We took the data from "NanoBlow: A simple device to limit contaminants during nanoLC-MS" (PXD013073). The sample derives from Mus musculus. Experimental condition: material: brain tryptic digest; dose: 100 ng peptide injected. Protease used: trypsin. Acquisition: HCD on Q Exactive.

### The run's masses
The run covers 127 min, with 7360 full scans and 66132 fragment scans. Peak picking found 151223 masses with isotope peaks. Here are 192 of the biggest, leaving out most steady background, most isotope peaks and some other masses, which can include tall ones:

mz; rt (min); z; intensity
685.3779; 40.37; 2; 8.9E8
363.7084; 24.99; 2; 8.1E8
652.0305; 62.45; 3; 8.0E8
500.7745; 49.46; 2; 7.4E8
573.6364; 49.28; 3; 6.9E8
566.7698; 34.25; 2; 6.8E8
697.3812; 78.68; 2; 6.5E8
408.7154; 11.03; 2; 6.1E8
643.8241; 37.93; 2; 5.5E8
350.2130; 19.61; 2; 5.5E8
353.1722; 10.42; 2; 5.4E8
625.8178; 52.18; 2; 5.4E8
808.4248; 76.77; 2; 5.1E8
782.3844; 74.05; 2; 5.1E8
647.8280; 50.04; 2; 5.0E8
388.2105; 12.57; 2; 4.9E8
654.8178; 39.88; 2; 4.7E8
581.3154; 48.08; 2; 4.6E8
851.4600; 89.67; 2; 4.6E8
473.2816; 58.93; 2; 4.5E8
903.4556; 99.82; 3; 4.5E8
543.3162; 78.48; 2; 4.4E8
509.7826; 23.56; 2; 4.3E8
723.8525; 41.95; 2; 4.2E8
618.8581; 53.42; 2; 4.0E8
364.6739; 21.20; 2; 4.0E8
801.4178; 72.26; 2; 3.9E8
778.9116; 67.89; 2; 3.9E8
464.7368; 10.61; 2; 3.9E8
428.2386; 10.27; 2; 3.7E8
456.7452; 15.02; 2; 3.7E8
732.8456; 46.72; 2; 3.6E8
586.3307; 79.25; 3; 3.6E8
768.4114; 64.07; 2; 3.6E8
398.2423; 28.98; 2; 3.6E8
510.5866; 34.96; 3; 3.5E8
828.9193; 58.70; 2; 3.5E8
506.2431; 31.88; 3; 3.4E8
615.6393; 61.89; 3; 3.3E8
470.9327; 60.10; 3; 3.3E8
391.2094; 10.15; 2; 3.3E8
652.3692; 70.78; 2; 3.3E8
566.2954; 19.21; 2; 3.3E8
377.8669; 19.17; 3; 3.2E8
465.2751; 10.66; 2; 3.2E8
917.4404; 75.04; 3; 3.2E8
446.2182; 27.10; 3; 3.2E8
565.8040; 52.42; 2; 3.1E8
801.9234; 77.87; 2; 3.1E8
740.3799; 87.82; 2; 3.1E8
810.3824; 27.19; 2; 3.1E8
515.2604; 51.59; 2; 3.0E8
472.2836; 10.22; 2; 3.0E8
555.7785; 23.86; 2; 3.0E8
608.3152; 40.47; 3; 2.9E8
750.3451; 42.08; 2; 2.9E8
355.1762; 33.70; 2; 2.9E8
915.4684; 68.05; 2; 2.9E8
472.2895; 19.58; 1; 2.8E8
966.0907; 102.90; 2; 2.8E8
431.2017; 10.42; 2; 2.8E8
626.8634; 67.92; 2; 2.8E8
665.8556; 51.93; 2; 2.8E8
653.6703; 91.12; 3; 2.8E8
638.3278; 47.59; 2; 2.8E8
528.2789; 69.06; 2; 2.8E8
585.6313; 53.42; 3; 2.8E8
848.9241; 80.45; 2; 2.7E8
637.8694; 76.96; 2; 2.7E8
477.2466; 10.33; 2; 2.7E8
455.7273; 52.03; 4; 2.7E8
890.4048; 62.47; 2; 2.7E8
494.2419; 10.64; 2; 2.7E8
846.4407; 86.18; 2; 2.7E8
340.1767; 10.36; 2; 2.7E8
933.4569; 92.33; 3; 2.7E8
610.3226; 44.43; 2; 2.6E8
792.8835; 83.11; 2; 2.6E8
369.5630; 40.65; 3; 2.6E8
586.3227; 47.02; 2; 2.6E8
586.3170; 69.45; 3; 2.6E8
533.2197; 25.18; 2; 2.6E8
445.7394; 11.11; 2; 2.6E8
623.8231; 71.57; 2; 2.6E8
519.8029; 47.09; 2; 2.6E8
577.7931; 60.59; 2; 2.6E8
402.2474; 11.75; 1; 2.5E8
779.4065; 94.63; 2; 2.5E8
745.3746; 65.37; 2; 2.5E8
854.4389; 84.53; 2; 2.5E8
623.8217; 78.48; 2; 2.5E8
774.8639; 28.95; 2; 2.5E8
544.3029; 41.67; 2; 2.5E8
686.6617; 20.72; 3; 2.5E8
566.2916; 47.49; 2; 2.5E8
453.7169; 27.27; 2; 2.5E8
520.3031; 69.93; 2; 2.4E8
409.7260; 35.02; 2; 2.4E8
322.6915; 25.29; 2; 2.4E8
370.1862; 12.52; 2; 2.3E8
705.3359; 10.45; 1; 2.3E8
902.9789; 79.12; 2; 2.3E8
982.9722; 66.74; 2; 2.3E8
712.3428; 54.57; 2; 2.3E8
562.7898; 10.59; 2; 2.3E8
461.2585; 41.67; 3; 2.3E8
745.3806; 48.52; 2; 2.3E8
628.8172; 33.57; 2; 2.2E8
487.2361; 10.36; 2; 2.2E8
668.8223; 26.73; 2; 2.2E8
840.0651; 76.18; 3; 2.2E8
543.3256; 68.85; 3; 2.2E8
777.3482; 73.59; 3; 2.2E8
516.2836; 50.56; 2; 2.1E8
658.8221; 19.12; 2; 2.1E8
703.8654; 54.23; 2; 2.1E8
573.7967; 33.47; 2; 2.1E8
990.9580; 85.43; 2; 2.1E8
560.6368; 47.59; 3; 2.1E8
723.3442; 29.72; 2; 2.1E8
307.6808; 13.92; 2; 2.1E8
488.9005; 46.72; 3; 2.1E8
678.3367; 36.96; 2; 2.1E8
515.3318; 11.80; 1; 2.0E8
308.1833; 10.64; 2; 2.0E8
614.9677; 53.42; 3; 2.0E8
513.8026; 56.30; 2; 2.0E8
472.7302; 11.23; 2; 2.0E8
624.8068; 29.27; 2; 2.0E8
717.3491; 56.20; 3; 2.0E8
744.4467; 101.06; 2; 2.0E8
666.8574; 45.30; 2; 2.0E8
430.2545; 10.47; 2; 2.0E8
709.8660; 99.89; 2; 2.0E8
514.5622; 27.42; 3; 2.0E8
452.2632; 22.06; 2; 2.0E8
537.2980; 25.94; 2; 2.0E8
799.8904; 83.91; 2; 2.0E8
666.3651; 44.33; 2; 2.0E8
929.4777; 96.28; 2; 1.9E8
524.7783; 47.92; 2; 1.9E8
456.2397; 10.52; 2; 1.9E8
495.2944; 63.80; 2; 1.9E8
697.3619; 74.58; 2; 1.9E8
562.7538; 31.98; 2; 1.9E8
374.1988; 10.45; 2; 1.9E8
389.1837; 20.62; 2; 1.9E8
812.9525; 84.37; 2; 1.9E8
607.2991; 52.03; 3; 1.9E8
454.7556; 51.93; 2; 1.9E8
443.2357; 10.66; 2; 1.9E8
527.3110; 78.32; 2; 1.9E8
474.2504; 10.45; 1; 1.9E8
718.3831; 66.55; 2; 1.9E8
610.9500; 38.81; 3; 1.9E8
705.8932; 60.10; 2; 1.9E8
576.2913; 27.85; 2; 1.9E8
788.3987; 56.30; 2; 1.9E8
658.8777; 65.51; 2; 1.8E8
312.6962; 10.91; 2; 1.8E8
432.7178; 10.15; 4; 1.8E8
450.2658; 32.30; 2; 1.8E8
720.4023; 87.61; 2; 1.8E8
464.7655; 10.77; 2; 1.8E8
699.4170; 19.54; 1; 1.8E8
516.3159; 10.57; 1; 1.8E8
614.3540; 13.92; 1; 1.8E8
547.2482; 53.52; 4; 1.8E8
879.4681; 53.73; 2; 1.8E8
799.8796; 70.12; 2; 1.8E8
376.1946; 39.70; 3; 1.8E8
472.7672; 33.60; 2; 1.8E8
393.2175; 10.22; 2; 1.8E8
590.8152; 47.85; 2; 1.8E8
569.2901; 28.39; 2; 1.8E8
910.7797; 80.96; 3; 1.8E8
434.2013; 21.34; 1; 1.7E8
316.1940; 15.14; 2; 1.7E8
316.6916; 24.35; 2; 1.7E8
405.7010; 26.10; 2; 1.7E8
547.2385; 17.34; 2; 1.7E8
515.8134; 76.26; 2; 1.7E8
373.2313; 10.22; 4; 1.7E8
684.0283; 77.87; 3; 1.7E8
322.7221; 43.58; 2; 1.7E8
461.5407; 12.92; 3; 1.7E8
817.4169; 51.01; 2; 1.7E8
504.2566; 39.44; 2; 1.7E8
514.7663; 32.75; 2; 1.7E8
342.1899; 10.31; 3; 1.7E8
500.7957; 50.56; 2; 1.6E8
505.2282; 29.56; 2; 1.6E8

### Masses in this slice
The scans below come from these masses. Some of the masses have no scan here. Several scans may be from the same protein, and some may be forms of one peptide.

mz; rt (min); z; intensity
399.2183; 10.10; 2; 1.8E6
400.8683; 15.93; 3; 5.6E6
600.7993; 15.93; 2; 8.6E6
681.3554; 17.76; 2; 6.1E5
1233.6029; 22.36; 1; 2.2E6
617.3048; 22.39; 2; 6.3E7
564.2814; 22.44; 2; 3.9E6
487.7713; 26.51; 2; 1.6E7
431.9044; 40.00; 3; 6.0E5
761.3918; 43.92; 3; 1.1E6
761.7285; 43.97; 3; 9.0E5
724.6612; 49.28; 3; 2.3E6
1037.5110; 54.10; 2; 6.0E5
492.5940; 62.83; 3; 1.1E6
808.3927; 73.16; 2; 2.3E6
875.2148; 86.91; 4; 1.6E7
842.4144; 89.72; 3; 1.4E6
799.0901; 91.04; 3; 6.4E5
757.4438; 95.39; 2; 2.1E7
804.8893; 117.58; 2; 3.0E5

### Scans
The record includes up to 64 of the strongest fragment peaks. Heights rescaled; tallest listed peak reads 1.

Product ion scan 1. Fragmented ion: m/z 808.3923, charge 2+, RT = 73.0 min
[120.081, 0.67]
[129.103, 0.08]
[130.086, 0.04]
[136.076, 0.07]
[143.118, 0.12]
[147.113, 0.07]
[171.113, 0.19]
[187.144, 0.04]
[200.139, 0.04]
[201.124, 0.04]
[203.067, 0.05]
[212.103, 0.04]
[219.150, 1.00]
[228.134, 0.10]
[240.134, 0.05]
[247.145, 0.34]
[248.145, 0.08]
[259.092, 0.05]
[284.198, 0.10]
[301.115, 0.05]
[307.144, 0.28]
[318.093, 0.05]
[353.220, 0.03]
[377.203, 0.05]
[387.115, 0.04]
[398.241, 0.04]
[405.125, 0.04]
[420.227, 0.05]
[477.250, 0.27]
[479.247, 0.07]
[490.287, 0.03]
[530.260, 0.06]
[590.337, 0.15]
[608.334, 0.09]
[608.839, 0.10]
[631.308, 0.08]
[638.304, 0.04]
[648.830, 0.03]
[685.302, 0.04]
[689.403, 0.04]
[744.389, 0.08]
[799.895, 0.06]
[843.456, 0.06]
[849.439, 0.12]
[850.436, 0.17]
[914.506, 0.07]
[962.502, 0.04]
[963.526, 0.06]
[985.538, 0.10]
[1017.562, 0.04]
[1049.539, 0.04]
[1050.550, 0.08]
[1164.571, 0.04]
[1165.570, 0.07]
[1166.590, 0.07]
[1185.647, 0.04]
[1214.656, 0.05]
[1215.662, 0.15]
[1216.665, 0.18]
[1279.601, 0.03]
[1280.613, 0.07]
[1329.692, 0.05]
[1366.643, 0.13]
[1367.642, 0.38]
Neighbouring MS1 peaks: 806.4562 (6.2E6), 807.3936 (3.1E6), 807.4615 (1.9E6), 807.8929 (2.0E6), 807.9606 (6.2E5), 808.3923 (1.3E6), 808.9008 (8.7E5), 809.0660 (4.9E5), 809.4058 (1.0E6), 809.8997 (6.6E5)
Interpreted peaks:
| m/z | ion |
|---|---|
| 985.538 | y9 |
| 744.389 | y6 |
| 631.308 | y5 |
| 914.506 | y8 |
| 1165.570 | b12-H2O |
| 843.456 | y7 |
| 530.260 | y4 |
| 1185.647 | y11 |
Proposed peptides:
1. (-17.03)-QGDM(+15.99)SLAAVLTPEER [90%]
Protein: EPM2A-interacting protein 1 (Epm2aip1, Q8VEH5)

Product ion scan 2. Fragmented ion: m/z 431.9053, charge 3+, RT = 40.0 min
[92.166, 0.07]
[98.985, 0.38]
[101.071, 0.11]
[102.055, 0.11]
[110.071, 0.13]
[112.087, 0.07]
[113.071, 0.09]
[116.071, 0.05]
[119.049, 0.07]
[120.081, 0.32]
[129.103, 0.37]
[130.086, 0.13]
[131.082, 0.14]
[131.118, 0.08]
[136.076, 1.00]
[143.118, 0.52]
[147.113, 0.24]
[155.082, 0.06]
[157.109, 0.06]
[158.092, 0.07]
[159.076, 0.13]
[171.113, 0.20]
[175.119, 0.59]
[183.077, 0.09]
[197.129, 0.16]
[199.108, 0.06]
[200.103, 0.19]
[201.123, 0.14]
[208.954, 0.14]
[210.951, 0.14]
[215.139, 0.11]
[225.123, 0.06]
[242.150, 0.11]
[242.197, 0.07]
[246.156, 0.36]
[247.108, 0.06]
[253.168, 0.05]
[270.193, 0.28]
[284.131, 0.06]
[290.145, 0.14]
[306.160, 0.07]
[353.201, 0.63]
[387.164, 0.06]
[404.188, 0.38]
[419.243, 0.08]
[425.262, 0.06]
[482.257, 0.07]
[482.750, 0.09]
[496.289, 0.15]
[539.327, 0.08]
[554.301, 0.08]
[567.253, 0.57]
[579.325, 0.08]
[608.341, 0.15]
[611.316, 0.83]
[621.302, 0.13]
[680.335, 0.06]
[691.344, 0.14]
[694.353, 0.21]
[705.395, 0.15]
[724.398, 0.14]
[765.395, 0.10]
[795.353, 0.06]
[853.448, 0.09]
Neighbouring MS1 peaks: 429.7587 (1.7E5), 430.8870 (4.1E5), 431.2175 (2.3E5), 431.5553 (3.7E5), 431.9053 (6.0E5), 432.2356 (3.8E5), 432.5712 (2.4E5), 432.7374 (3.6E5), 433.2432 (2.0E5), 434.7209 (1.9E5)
Interpreted peaks:
| m/z | ion |
|---|---|
| 175.119 | y1 |
| 200.103 | b2 |
| 110.071 | Imm-H |
| 101.071 | Imm-Q |
| 102.055 | Imm-E |
| 765.395 | y6-NH3 |
| 853.448 | y7 |
| 183.077 | b2-NH3 |
| 482.750 | y8-NH3++ |
| 554.301 | y4 |
| 112.087 | Imm-R-NH3 |
| 482.257 | y8-H2O++ |
| 158.092 | y1-NH3 |
| 425.262 | y3 |
| 157.109 | y1-H2O |
Proposed peptides:
1. AQLQAEVEHLR [90%]
Protein: Signal-induced proliferation-associated 1-like protein 1 (Sipa1l1, Q8C0T5)
Probable co-eluting peptide: RLPEDLYNDR [z=3] - b2 270.193, y2 290.145, y3 404.188, b4 496.289, y4 567.253, b5 611.316, y5 680.335, b6 724.398

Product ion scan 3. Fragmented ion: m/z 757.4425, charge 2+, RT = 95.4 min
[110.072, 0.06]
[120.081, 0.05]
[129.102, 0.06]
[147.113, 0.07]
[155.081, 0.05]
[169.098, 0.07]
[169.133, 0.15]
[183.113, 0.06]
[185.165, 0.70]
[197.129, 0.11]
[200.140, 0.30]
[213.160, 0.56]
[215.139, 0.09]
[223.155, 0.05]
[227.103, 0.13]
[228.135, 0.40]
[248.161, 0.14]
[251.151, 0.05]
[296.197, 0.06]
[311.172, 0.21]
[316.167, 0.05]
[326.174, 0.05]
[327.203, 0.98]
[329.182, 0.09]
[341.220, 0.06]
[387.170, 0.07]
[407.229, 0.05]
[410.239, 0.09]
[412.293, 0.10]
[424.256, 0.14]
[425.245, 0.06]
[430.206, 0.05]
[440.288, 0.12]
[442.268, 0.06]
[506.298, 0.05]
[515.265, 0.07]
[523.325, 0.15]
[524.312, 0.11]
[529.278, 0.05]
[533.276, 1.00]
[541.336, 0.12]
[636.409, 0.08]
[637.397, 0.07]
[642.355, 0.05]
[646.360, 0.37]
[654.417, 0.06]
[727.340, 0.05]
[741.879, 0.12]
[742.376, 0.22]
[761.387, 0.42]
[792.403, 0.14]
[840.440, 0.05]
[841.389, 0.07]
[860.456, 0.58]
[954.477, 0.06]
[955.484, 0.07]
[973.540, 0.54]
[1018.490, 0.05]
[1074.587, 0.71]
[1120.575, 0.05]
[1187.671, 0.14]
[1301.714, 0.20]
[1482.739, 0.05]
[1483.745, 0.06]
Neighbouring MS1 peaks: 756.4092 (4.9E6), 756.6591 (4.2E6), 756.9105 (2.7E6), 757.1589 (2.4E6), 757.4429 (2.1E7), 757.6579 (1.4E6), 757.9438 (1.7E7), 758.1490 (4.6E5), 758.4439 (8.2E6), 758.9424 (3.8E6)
Interpreted peaks:
| m/z | ion |
|---|---|
| 533.276 | y5 |
| 327.203 | b3 |
| 1074.587 | y10 |
| 185.165 | a2 |
| 860.456 | y8 |
| 213.160 | b2 |
| 973.540 | y9 |
| 761.387 | y7 |
| 228.135 | int(LN) |
| 646.360 | y6 |
| 200.140 | int(LN-CO) |
| 311.172 | int(NLT-H2O) |
| 1301.714 | y12 |
| 523.325 | b5-H2O |
| 248.161 | y2 |
| 1187.671 | y11 |
| 541.336 | b5 |
| 440.288 | b4 |
| 197.129 | int(LT-H2O) |
| 524.312 | b5-NH3 |
| 412.293 | a4 |
| 215.139 | int(LT) |
| 329.182 | int(NLT) |
| 636.409 | b6-H2O |
| 637.397 | b6-NH3 |
| 147.113 | y1 |
| 387.170 | int(PGMT) |
| 515.265 | y5-H2O |
| 129.102 | y1-H2O |
| 654.417 | b6 |
| 341.220 | int(LNL) |
| 442.268 | int(LNLT) |
| 642.355 | y12-H2O++ |
| 326.174 | int(DLP) |
| 155.081 | int(PG) |
Proposed peptides:
1. VLNLTLVDLPGMTK [99%]
Protein: Dynamin-1 (Dnm1, P39053)

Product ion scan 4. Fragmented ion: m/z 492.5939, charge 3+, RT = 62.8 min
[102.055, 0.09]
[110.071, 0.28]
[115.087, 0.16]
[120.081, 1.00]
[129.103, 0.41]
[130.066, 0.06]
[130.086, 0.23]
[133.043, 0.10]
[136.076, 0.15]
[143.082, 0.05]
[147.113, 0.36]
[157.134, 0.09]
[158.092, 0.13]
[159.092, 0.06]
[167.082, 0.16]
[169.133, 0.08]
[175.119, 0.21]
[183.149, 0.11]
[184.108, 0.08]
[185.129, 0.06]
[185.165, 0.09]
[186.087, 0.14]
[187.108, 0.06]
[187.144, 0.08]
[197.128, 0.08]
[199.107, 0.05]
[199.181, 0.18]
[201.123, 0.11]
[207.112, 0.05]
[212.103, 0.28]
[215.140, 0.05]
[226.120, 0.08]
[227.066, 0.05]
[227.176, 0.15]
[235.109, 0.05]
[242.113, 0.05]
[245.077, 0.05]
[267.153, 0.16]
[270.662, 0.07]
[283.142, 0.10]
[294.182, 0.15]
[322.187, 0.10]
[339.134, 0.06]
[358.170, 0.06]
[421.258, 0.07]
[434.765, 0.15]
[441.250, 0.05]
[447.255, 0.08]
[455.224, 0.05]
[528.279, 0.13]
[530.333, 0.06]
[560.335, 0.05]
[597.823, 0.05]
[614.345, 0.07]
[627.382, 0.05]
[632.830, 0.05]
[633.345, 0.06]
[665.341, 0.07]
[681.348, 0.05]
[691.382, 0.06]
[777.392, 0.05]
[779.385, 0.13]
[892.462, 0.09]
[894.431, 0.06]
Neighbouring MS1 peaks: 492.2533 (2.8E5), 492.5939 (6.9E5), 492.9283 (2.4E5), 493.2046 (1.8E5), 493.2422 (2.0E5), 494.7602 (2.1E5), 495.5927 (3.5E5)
Interpreted peaks:
| m/z | ion |
|---|---|
| 120.081 | Imm-F |
| 129.103 | y1-H2O |
| 147.113 | y1 |
| 110.071 | Imm-H |
| 212.103 | b2 |
| 130.086 | y1-NH3 |
| 199.181 | int(LL-CO) |
| 227.176 | int(LL) |
| 294.182 | y2 |
| 186.087 | int(NA) |
| 779.385 | y6 |
| 158.092 | int(NA-CO) |
| 528.279 | y4 |
| 283.142 | b3 |
| 892.462 | y7 |
| 184.108 | a2 |
| 197.128 | int(TL-H2O) |
| 187.144 | int(TL-CO) |
| 665.341 | y5 |
| 681.348 | y12-NH3++ |
| 215.140 | int(TL) |
| 207.112 | int(SF-CO) |
| 441.250 | y3 |
| 235.109 | int(SF) |
Proposed peptides:
1. PNASTLLNHSFFK [99%]
Protein: STE20-related kinase adapter protein alpha (Strada, Q3UUJ4)

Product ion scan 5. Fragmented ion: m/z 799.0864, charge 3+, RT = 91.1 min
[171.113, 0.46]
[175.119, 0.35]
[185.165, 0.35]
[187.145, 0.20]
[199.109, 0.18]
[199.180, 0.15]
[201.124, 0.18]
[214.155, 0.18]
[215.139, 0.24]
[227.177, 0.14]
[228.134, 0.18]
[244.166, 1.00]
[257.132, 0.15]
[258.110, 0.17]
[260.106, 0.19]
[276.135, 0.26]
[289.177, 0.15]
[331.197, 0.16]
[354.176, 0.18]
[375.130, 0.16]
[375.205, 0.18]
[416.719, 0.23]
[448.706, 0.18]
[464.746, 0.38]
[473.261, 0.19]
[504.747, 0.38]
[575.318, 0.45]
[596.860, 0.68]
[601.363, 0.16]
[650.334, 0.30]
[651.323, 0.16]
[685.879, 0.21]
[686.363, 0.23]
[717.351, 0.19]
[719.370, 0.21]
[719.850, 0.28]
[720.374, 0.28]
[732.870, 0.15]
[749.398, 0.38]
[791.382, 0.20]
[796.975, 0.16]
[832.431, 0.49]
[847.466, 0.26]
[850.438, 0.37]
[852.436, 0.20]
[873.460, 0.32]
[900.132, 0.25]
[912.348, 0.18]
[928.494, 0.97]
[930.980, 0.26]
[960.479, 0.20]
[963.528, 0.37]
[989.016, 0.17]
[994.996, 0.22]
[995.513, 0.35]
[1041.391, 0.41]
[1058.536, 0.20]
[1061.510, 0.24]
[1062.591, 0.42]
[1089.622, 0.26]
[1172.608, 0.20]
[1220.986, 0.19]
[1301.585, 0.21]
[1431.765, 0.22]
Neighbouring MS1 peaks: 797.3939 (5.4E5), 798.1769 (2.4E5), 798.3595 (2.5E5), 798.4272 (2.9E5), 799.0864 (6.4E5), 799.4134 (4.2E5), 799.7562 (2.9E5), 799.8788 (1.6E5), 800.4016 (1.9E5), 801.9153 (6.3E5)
Interpreted peaks:
| m/z | ion |
|---|---|
| 244.166 | y2 |
| 928.494 | y9 |
| 832.431 | b8-H2O |
| 575.318 | y5 |
| 1062.591 | b10 |
| 464.746 | y9++ |
| 749.398 | b7 |
| 850.438 | b8 |
| 963.528 | b9 |
| 650.334 | b6 |
| 686.363 | y6-NH3 |
| 416.719 | b8-H2O++ |
| 473.261 | b9-H2O++ |
| 375.205 | b7++ |
| 354.176 | int(PGAQ) |
| 331.197 | y3 |
Proposed peptides:
1. HIGNDIVTIVFQEPGAQPFSPK isolated at M+1 [50%]
2. HIGNDIVTIVFQ(+0.98)EPGAQPFSPK [35%]
Protein: Signal-induced proliferation-associated 1-like protein 1 (Sipa1l1, Q8C0T5)

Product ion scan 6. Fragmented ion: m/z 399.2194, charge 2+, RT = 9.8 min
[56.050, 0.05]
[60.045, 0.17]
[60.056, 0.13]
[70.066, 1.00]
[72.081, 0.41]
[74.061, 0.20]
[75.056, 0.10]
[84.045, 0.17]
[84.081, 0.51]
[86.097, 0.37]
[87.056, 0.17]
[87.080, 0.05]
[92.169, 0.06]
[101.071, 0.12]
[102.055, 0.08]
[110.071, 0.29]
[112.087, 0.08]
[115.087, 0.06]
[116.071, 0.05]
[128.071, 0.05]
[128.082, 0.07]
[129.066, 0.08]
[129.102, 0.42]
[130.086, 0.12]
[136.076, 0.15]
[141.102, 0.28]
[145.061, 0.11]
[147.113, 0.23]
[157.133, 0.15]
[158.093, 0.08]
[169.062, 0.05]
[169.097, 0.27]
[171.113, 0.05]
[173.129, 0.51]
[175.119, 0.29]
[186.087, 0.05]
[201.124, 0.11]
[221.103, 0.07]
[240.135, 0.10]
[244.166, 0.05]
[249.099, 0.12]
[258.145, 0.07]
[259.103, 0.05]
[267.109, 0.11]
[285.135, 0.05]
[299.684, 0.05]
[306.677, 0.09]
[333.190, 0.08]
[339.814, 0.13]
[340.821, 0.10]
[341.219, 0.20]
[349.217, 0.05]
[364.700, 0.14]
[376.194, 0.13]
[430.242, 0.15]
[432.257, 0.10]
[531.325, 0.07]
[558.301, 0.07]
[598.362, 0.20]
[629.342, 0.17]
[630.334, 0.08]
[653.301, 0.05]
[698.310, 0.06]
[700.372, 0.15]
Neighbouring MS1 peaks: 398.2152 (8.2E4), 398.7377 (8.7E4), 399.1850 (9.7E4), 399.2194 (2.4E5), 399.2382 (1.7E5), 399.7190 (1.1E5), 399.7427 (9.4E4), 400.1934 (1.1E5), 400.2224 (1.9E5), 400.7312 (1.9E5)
Interpreted peaks:
| m/z | ion |
|---|---|
| 70.066 | Imm-P |
| 175.119 | y1 |
| 141.102 | a2 |
| 169.097 | b2 |
| 60.045 | Imm-S |
| 84.045 | Imm-Q-NH3 |
| 629.342 | y6 |
| 700.372 | y7 |
| 430.242 | y4 |
| 101.071 | Imm-Q |
| 240.135 | b3 |
| 158.093 | y1-NH3 |
| 112.087 | Imm-R-NH3 |
| 333.190 | y3 |
| 558.301 | y5 |
Proposed peptides:
1. PAAQPSAR [99%]
Protein: Mitochondrial carrier homolog 1 (Mtch1, Q791T5)

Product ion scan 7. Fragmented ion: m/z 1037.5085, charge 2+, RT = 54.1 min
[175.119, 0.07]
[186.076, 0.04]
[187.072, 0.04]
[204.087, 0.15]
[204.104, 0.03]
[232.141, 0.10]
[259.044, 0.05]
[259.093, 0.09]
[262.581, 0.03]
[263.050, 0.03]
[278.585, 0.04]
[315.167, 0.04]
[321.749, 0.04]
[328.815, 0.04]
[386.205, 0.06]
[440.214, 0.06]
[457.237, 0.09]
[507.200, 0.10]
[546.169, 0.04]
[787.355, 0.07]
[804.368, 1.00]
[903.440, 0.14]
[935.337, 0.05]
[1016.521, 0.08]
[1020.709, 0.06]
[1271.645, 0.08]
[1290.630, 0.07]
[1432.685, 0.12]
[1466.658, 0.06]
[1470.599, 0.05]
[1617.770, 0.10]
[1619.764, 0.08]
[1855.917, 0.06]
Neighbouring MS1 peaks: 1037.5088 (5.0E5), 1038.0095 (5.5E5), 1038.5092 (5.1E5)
Interpreted peaks:
| m/z | ion |
|---|---|
| 804.368 | y7 |
| 903.440 | y8 |
| 1432.685 | y14 |
| 1617.770 | y16 |
| 507.200 | y4 |
| 232.141 | y2 |
| 457.237 | b5 |
| 1016.521 | y9 |
| 175.119 | y1 |
| 440.214 | b5-NH3 |
| 386.205 | int(SANL) |
Proposed peptides:
1. ASANLGQGSGSQLVPTVC(+57.02)N(+0.98)GR [90%]
Protein: Metabotropic glutamate receptor 2 (Grm2, Q14BI2)

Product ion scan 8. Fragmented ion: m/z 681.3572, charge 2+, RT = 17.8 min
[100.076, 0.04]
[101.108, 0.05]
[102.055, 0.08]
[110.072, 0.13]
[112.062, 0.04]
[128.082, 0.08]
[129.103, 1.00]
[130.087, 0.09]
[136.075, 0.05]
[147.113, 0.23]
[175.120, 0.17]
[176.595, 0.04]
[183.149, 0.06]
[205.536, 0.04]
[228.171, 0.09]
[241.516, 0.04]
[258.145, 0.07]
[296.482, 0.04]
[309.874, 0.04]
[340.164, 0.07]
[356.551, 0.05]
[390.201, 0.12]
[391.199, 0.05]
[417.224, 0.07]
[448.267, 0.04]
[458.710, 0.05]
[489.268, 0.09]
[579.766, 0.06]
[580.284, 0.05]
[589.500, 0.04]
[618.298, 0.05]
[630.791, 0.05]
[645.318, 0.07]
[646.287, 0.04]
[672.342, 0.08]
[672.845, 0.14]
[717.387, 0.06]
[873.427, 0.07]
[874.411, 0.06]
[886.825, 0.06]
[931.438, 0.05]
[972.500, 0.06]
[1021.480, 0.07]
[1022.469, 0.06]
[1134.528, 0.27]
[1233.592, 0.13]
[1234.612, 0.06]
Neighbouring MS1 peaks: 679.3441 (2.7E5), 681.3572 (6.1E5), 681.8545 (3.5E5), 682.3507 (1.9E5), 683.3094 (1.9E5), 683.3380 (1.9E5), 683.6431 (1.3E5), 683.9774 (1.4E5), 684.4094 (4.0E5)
Interpreted peaks:
| m/z | ion |
|---|---|
| 129.103 | y1-H2O |
| 1134.528 | y11 |
| 147.113 | y1 |
| 672.845 | p-NH3++ |
| 1233.592 | y12 |
| 390.201 | y3 |
| 489.268 | y4 |
| 130.087 | y1-NH3 |
| 228.171 | b2 |
| 102.055 | Imm-E |
| 672.342 | p-H2O++ |
| 645.318 | b7 |
| 873.427 | b9 |
| 258.145 | y2-H2O |
| 717.387 | y6 |
| 972.500 | b10 |
| 101.108 | a1 |
| 618.298 | y5 |
Proposed peptides:
1. KVGGTSDVEVNEK [99%]
Protein: 60 kDa heat shock protein, mitochondrial (Hspd1, P63038)

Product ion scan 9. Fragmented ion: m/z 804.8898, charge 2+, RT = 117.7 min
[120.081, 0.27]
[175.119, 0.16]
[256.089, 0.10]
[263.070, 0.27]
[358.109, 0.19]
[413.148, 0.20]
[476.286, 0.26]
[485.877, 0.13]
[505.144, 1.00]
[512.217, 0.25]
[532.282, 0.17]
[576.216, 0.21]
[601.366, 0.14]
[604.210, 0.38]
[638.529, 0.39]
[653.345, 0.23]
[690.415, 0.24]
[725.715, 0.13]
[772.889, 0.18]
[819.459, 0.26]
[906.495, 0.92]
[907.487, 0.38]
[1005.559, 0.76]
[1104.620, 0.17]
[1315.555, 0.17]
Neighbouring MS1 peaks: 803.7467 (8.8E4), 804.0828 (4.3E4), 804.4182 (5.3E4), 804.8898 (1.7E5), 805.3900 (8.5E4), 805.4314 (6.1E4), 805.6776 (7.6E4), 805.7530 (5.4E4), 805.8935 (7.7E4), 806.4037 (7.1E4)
Interpreted peaks:
| m/z | ion |
|---|---|
| 505.144 | b4 |
| 906.495 | y8 |
| 1005.559 | y9 |
| 604.210 | b5 |
| 263.070 | int(DM(+15.99)) |
| 819.459 | y7 |
| 476.286 | y4 |
| 690.415 | y6 |
| 576.216 | a5 |
| 358.109 | b3 |
| 772.889 | p-CH4SO++ |
| 1104.620 | y10 |
| 175.119 | y1 |
Proposed peptides:
1. C(+39.99)VDM(+15.99)VVSELTSTIR [70%]
Protein: a variant or close relative of Dynamin-1 (Dnm1, P39053), if the peptide is right

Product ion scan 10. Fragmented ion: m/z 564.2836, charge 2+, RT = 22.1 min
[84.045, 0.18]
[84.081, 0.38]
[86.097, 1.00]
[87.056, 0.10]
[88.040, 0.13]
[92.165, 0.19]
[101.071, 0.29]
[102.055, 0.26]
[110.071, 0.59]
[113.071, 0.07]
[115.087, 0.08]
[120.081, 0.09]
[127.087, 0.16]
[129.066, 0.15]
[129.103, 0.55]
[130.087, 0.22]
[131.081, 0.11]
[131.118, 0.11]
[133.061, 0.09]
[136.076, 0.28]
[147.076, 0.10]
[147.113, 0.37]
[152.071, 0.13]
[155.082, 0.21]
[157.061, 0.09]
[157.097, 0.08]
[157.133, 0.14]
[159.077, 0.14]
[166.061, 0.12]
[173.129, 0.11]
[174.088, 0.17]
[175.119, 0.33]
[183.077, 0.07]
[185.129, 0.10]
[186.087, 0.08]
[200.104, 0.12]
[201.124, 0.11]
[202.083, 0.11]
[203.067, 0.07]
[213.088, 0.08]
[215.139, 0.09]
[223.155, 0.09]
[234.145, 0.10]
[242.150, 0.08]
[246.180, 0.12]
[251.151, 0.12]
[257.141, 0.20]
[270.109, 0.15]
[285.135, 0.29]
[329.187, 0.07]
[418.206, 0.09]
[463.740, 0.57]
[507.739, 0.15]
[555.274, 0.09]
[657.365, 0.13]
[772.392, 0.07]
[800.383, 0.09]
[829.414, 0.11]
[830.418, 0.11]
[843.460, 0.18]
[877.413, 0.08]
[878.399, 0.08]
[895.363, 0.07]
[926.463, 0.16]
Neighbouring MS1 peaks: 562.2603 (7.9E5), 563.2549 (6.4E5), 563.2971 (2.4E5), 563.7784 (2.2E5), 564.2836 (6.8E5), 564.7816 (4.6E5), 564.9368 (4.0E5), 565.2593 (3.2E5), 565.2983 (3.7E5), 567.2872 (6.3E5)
Interpreted peaks:
| m/z | ion |
|---|---|
| 86.097 | Imm-L/I |
| 463.740 | y10++ |
| 175.119 | y1 |
| 174.088 | a2 |
| 926.463 | y10 |
| 270.109 | int(PGN(+0.98)) |
| 657.365 | y7 |
| 830.418 | y9 M+1 |
| 829.414 | y9 |
| 202.083 | b2 |
| 87.056 | a1 |
| 555.274 | p-H2O++ |
| 242.150 | int(ALG) |
| 772.392 | y8 |
| 329.187 | y3 |
Proposed peptides:
1. NSPGN(+0.98)GSALGPR [85%]
2. NSPGVSHSSQK [15%]
More than one sequence is compatible with the scan.
Protein: Traf2 and NCK-interacting protein kinase (Tnik, P83510)

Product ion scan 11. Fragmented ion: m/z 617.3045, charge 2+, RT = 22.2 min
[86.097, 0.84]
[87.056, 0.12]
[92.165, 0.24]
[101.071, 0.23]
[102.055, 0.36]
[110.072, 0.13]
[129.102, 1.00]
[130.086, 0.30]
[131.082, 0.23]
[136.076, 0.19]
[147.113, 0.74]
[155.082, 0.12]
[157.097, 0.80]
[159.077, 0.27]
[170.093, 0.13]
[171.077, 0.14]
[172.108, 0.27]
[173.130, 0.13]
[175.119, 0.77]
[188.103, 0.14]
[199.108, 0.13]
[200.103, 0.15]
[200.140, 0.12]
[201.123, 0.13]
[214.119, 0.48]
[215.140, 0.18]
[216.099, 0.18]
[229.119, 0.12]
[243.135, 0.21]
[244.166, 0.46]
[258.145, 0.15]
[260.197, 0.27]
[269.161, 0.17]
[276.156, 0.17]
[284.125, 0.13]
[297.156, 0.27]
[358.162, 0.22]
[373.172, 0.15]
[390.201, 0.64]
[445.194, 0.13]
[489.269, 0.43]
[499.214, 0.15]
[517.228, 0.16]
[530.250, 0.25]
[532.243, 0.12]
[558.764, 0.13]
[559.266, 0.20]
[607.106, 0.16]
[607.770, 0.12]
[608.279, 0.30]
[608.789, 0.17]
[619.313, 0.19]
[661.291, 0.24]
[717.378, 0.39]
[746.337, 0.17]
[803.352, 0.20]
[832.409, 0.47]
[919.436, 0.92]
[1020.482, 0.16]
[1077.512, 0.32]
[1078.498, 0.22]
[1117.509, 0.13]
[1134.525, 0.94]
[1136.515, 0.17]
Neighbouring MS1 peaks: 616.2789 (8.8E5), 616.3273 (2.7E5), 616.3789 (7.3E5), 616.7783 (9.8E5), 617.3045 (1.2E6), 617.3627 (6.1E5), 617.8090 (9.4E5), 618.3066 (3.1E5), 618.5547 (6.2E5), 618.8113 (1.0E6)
Relative to scan 8, this peptide measures about 128.11 Da lighter. Recurring here: that scan's y1, y3, y4, y6 and y11.
Interpreted peaks:
| m/z | ion |
|---|---|
| 129.102 | a2 |
| 1134.525 | y11 |
| 919.436 | y8 |
| 157.097 | b2 |
| 147.113 | y1 |
| 390.201 | y3 |
| 214.119 | b3 |
| 832.409 | y7 |
| 489.269 | y4 |
| 717.378 | y6 |
| 102.055 | Imm-E |
| 1077.512 | y10 |
| 130.086 | y1-NH3 |
| 297.156 | b4-H2O |
| 159.077 | int(GT) |
| 530.250 | y10-H2O++ |
| 131.082 | int(GT-CO) |
| 216.099 | int(GGT) |
| 608.789 | p-NH3++ |
| 276.156 | y2 |
| 517.228 | b6 |
| 1020.482 | y9 |
| 258.145 | y2-H2O |
| 499.214 | b6-H2O |
| 373.172 | y3-NH3 |
| 558.764 | y11-H2O++ |
| 1117.509 | y11-NH3 |
| 201.123 | int(VE-CO) |
| 229.119 | int(VE) |
| 87.056 | Imm-N |
Proposed peptides:
1. VGGTSDVEVNEK [99%]
Protein: 60 kDa heat shock protein, mitochondrial (Hspd1, P63038)

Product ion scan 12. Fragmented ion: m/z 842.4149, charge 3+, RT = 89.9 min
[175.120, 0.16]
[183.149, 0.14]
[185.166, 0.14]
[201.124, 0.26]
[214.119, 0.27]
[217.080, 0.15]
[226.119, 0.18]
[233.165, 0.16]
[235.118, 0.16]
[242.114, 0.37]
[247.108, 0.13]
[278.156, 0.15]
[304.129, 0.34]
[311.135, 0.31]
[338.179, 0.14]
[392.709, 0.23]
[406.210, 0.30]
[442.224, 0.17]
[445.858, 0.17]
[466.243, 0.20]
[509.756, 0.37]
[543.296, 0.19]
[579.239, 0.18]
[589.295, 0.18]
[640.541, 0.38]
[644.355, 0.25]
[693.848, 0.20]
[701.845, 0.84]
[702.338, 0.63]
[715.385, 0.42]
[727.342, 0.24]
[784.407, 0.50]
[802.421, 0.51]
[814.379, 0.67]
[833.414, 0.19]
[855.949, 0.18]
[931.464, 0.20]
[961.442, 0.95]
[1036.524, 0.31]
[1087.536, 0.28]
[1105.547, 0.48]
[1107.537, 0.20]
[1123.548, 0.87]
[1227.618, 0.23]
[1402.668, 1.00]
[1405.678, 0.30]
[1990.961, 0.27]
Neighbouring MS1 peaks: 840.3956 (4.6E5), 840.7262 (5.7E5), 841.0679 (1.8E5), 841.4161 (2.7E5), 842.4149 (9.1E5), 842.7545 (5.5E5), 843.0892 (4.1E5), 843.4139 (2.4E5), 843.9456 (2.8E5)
Interpreted peaks:
| m/z | ion |
|---|---|
| 1402.668 | y14 |
| 961.442 | y9 |
| 1123.548 | b11 |
| 701.845 | y14++ |
| 814.379 | y8 |
| 802.421 | b8 |
| 784.407 | b8-H2O |
| 1105.547 | b11-H2O |
| 715.385 | b7 |
| 242.114 | int(SPG) |
| 509.756 | b10-H2O++ |
| 1036.524 | b10 |
| 406.210 | y4 |
| 201.124 | int(SL) |
| 644.355 | b6 |
| 727.342 | y7 |
| 392.709 | b8-H2O++ |
| 931.464 | b9-H2O |
| 466.243 | b9-H2O++ |
| 589.295 | int(PGSSLF) |
| 226.119 | int(PQ) |
| 442.224 | b4-H2O |
| 235.118 | b2 |
| 278.156 | y2 |
Proposed peptides:
1. HPQPLAASFSSPGSSLFSSFSGAMK [90%]
Protein: Synapsin-3 (Syn3, Q8JZP2)

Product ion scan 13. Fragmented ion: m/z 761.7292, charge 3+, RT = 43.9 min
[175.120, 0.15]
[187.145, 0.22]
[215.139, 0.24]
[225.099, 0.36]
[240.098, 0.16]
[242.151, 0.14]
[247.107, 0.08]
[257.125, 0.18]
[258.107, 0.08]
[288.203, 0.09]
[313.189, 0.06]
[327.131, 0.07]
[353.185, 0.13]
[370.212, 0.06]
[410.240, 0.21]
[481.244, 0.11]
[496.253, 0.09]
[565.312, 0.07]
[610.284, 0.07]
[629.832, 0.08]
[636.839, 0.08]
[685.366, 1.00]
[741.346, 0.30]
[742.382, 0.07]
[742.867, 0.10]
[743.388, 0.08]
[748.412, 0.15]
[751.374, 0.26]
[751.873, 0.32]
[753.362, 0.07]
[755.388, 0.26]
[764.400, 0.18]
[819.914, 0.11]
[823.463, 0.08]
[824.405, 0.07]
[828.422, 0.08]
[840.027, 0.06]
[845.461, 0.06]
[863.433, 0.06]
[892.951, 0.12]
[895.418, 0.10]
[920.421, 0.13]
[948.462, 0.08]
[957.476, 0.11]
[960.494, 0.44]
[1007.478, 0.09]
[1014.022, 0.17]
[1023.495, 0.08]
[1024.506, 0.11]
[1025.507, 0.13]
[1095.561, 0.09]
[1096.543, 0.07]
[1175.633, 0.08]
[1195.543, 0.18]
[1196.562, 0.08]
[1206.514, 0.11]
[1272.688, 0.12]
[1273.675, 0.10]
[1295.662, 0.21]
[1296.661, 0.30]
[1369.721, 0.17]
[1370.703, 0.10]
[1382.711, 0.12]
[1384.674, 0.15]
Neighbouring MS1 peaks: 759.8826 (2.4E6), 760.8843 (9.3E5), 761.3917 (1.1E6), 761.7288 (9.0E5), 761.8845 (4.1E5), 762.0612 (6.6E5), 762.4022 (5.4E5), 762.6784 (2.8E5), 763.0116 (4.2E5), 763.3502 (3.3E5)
Interpreted peaks:
| m/z | ion |
|---|---|
| 685.366 | y12++ |
| 960.494 | y8 |
| 755.388 | p-H2O+++ |
| 410.240 | int(PPSK) |
| 257.125 | b2 |
| 764.400 | y14++ |
| 1369.721 | y12 |
| 240.098 | b2-NH3 |
| 748.412 | y6 |
| 175.120 | y1 |
| 242.151 | int(QL) |
| 353.185 | b3-NH3 |
| 892.951 | y16++ |
| 1272.688 | y11 |
| 819.914 | y15-NH3++ |
| 481.244 | b4-NH3 |
| 895.418 | b8-H2O |
| 828.422 | y15++ |
| 948.462 | y17-NH3++ |
| 258.107 | int(QE) |
| 636.839 | y11++ |
| 1175.633 | y10 |
| 610.284 | b5-NH3 |
| 313.189 | int(PSK) |
| 370.212 | b3 |
| 863.433 | y7 |
Proposed peptides:
1. QQLQEQSAPPSKPDGQLQFR isolated at M+1 [85%]
Protein: Nucleobindin-1 (Nucb1, Q02819)

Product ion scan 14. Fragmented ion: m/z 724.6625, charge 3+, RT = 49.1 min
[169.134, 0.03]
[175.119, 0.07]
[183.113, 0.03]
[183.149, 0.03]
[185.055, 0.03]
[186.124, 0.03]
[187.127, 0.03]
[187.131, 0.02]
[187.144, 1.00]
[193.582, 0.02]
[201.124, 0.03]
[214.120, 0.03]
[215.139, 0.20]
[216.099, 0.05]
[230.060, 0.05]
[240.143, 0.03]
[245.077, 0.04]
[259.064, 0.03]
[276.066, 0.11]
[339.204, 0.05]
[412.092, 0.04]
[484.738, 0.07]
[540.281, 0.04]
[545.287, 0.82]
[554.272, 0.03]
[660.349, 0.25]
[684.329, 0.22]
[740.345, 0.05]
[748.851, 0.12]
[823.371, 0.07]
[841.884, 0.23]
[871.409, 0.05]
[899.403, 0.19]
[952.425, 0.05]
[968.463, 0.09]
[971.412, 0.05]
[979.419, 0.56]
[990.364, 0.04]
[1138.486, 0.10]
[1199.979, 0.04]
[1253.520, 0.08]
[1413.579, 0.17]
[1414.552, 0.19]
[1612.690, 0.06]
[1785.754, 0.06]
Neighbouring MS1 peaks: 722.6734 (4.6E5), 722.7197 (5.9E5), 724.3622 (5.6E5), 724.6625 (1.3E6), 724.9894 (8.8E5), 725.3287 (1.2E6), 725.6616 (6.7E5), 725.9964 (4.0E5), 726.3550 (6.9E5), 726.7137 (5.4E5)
Interpreted peaks:
| m/z | ion |
|---|---|
| 187.144 | a2 |
| 545.287 | y4 |
| 979.419 | y16++ |
| 841.884 | y14++ |
| 684.329 | y12++ |
| 215.139 | b2 |
| 899.403 | y15++ |
| 748.851 | y13++ |
| 276.066 | int(C(+57.02)D) |
| 968.463 | y8 |
| 175.119 | y1 |
| 484.738 | y8++ |
| 871.409 | y7 |
Proposed peptides:
1. TIC(+57.02)DWEGGREPPNDPC(+57.02)LR [99%]
Protein: Cytoplasmic FMR1-interacting protein 2 (Cyfip2, Q5SQX6)

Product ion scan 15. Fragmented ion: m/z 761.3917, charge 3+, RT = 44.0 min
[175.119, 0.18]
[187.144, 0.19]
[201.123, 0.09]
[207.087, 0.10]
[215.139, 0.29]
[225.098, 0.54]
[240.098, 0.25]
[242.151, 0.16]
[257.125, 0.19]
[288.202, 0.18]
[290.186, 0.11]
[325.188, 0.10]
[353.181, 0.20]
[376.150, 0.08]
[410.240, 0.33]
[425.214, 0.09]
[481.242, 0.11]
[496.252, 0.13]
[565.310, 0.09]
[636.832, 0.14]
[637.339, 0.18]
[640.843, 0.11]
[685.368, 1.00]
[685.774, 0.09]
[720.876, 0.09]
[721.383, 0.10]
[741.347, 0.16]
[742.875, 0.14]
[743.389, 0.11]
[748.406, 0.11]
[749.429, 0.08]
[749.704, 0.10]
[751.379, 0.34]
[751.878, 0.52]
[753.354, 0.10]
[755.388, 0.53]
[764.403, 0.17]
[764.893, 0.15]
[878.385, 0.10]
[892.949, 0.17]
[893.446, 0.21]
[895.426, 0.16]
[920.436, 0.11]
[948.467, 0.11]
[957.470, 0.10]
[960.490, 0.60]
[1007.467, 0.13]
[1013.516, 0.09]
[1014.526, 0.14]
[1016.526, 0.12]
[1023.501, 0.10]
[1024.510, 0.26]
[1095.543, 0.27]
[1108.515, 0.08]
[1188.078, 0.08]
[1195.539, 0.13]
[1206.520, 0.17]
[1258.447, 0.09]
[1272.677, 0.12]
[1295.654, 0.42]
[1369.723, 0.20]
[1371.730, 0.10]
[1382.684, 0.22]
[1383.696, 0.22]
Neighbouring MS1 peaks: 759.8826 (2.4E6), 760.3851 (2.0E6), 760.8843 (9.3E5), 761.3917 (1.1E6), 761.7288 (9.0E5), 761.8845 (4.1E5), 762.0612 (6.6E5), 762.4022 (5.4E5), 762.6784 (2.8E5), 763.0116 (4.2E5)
Interpreted peaks:
| m/z | ion |
|---|---|
| 685.368 | y12++ |
| 960.490 | y8 |
| 755.388 | p-H2O+++ |
| 410.240 | int(PPSK) |
| 240.098 | b2-NH3 |
| 893.446 | y16++ M+1 |
| 353.181 | b3-NH3 |
| 1369.723 | y12 |
| 257.125 | b2 |
| 637.339 | y11++ M+1 |
| 175.119 | y1 |
| 892.949 | y16++ |
| 764.403 | y14++ |
| 895.426 | b8-H2O |
| 636.832 | y11++ |
| 1272.677 | y11 |
| 748.406 | y6 |
| 948.467 | y17-NH3++ |
| 481.242 | b4-NH3 |
| 721.383 | y13++ M+1 |
| 1013.516 | y18++ |
| 720.876 | y13++ |
Proposed peptides:
1. QQLQEQSAPPSKPDGQLQFR [90%]
Protein: Nucleobindin-1 (Nucb1, Q02819)
Probable co-eluting peptide: HSSLAGC(+57.02)QIINYR [z=2] - b2 225.098, b4 425.214, b5 496.252, y4 565.310, y8 1023.501

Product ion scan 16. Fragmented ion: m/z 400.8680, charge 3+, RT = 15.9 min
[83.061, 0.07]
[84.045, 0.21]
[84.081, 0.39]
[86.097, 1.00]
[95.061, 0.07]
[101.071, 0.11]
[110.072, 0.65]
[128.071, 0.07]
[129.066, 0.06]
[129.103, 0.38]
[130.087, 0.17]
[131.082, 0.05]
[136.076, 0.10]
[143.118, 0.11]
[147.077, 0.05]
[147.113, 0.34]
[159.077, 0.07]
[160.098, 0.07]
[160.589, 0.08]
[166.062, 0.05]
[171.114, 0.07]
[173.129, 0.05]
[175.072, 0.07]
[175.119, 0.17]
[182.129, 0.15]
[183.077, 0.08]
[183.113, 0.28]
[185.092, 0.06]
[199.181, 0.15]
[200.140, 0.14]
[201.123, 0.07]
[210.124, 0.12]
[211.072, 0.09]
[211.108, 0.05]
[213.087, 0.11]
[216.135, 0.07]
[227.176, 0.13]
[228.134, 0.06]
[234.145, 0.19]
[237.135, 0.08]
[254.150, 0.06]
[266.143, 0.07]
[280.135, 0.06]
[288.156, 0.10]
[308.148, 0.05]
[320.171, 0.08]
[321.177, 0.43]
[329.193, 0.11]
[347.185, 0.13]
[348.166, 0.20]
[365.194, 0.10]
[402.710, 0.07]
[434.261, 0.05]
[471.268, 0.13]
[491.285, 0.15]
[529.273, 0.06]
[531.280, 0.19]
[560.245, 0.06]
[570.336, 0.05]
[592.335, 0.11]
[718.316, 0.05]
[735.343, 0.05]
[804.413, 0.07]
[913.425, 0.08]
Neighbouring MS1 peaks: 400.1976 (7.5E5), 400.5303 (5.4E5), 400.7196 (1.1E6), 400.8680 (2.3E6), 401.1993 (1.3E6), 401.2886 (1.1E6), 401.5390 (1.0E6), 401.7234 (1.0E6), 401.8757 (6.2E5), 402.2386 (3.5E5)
Interpreted peaks:
| m/z | ion |
|---|---|
| 86.097 | Imm-L/I |
| 110.072 | Imm-H |
| 321.177 | y3 |
| 84.081 | Imm-K-NH3 |
| 129.103 | y1-H2O |
| 147.113 | y1 |
| 183.113 | int(IS-H2O) |
| 84.045 | Imm-Q-NH3 |
| 234.145 | y2 |
| 130.087 | y1-NH3 |
| 491.285 | y5 |
| 592.335 | y6 |
| 101.071 | a1 |
| 213.087 | int(PD) |
| 143.118 | int(GI-CO) |
| 288.156 | y6-NH3++ |
| 171.114 | int(GI) |
| 216.135 | y2-H2O |
| 402.710 | y8++ |
| 175.072 | int(SS) |
| 804.413 | y8 |
| 159.077 | int(TG) |
| 201.123 | int(IS) |
| 185.092 | int(PD-CO) |
| 147.077 | int(SS-CO) |
| 173.129 | int(IS-CO) |
| 434.261 | y4 |
| 131.082 | int(TG-CO) |
Proposed peptides:
1. QMHPDTGISSK [90%]
Protein: a variant or close relative of H2B.U histone 2 (H2bu2, Q9D2U9)

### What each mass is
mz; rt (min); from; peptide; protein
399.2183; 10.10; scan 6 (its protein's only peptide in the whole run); PAAQPSAR; Mtch1 (rests on one peptide)
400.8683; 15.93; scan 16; QMHPDTGISSK; a variant or close relative of H2bu2
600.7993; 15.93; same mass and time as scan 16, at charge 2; QMHPDTGISSK; a variant or close relative of H2bu2
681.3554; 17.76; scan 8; KVGGTSDVEVNEK; Hspd1
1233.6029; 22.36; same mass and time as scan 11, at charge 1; VGGTSDVEVNEK; Hspd1
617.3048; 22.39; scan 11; VGGTSDVEVNEK; Hspd1
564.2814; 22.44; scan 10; NSPGN(+0.98)GSALGPR; Tnik
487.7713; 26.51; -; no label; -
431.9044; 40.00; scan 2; AQLQAEVEHLR; Sipa1l1
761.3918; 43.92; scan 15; QQLQEQSAPPSKPDGQLQFR; Nucb1
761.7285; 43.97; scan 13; QQLQEQSAPPSKPDGQLQFR isolated at M+1; Nucb1
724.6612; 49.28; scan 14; TIC(+57.02)DWEGGREPPNDPC(+57.02)LR; Cyfip2
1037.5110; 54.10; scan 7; ASANLGQGSGSQLVPTVC(+57.02)N(+0.98)GR; Grm2
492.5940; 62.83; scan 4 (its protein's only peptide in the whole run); PNASTLLNHSFFK; Strada (rests on one peptide)
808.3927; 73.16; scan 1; (-17.03)-QGDM(+15.99)SLAAVLTPEER; Epm2aip1
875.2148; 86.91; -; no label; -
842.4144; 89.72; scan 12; HPQPLAASFSSPGSSLFSSFSGAMK; Syn3
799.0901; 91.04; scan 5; HIGNDIVTIVFQEPGAQPFSPK isolated at M+1 (modification uncertain); Sipa1l1
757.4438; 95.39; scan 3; VLNLTLVDLPGMTK; Dnm1
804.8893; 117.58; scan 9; C(+39.99)VDM(+15.99)VVSELTSTIR (uncertain); a variant or close relative of Dnm1, if the peptide is right

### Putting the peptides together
- Scans 2 and 5: 2 peptides of Signal-induced proliferation-associated 1-like protein 1 (Sipa1l1, Q8C0T5). These scans cover residues 705-726 and 1741-1751 of its 1782 residues.
- Scans 8 and 11: 2 peptides of 60 kDa heat shock protein, mitochondrial (Hspd1, P63038). These scans cover residues 405-417 of its 573 residues.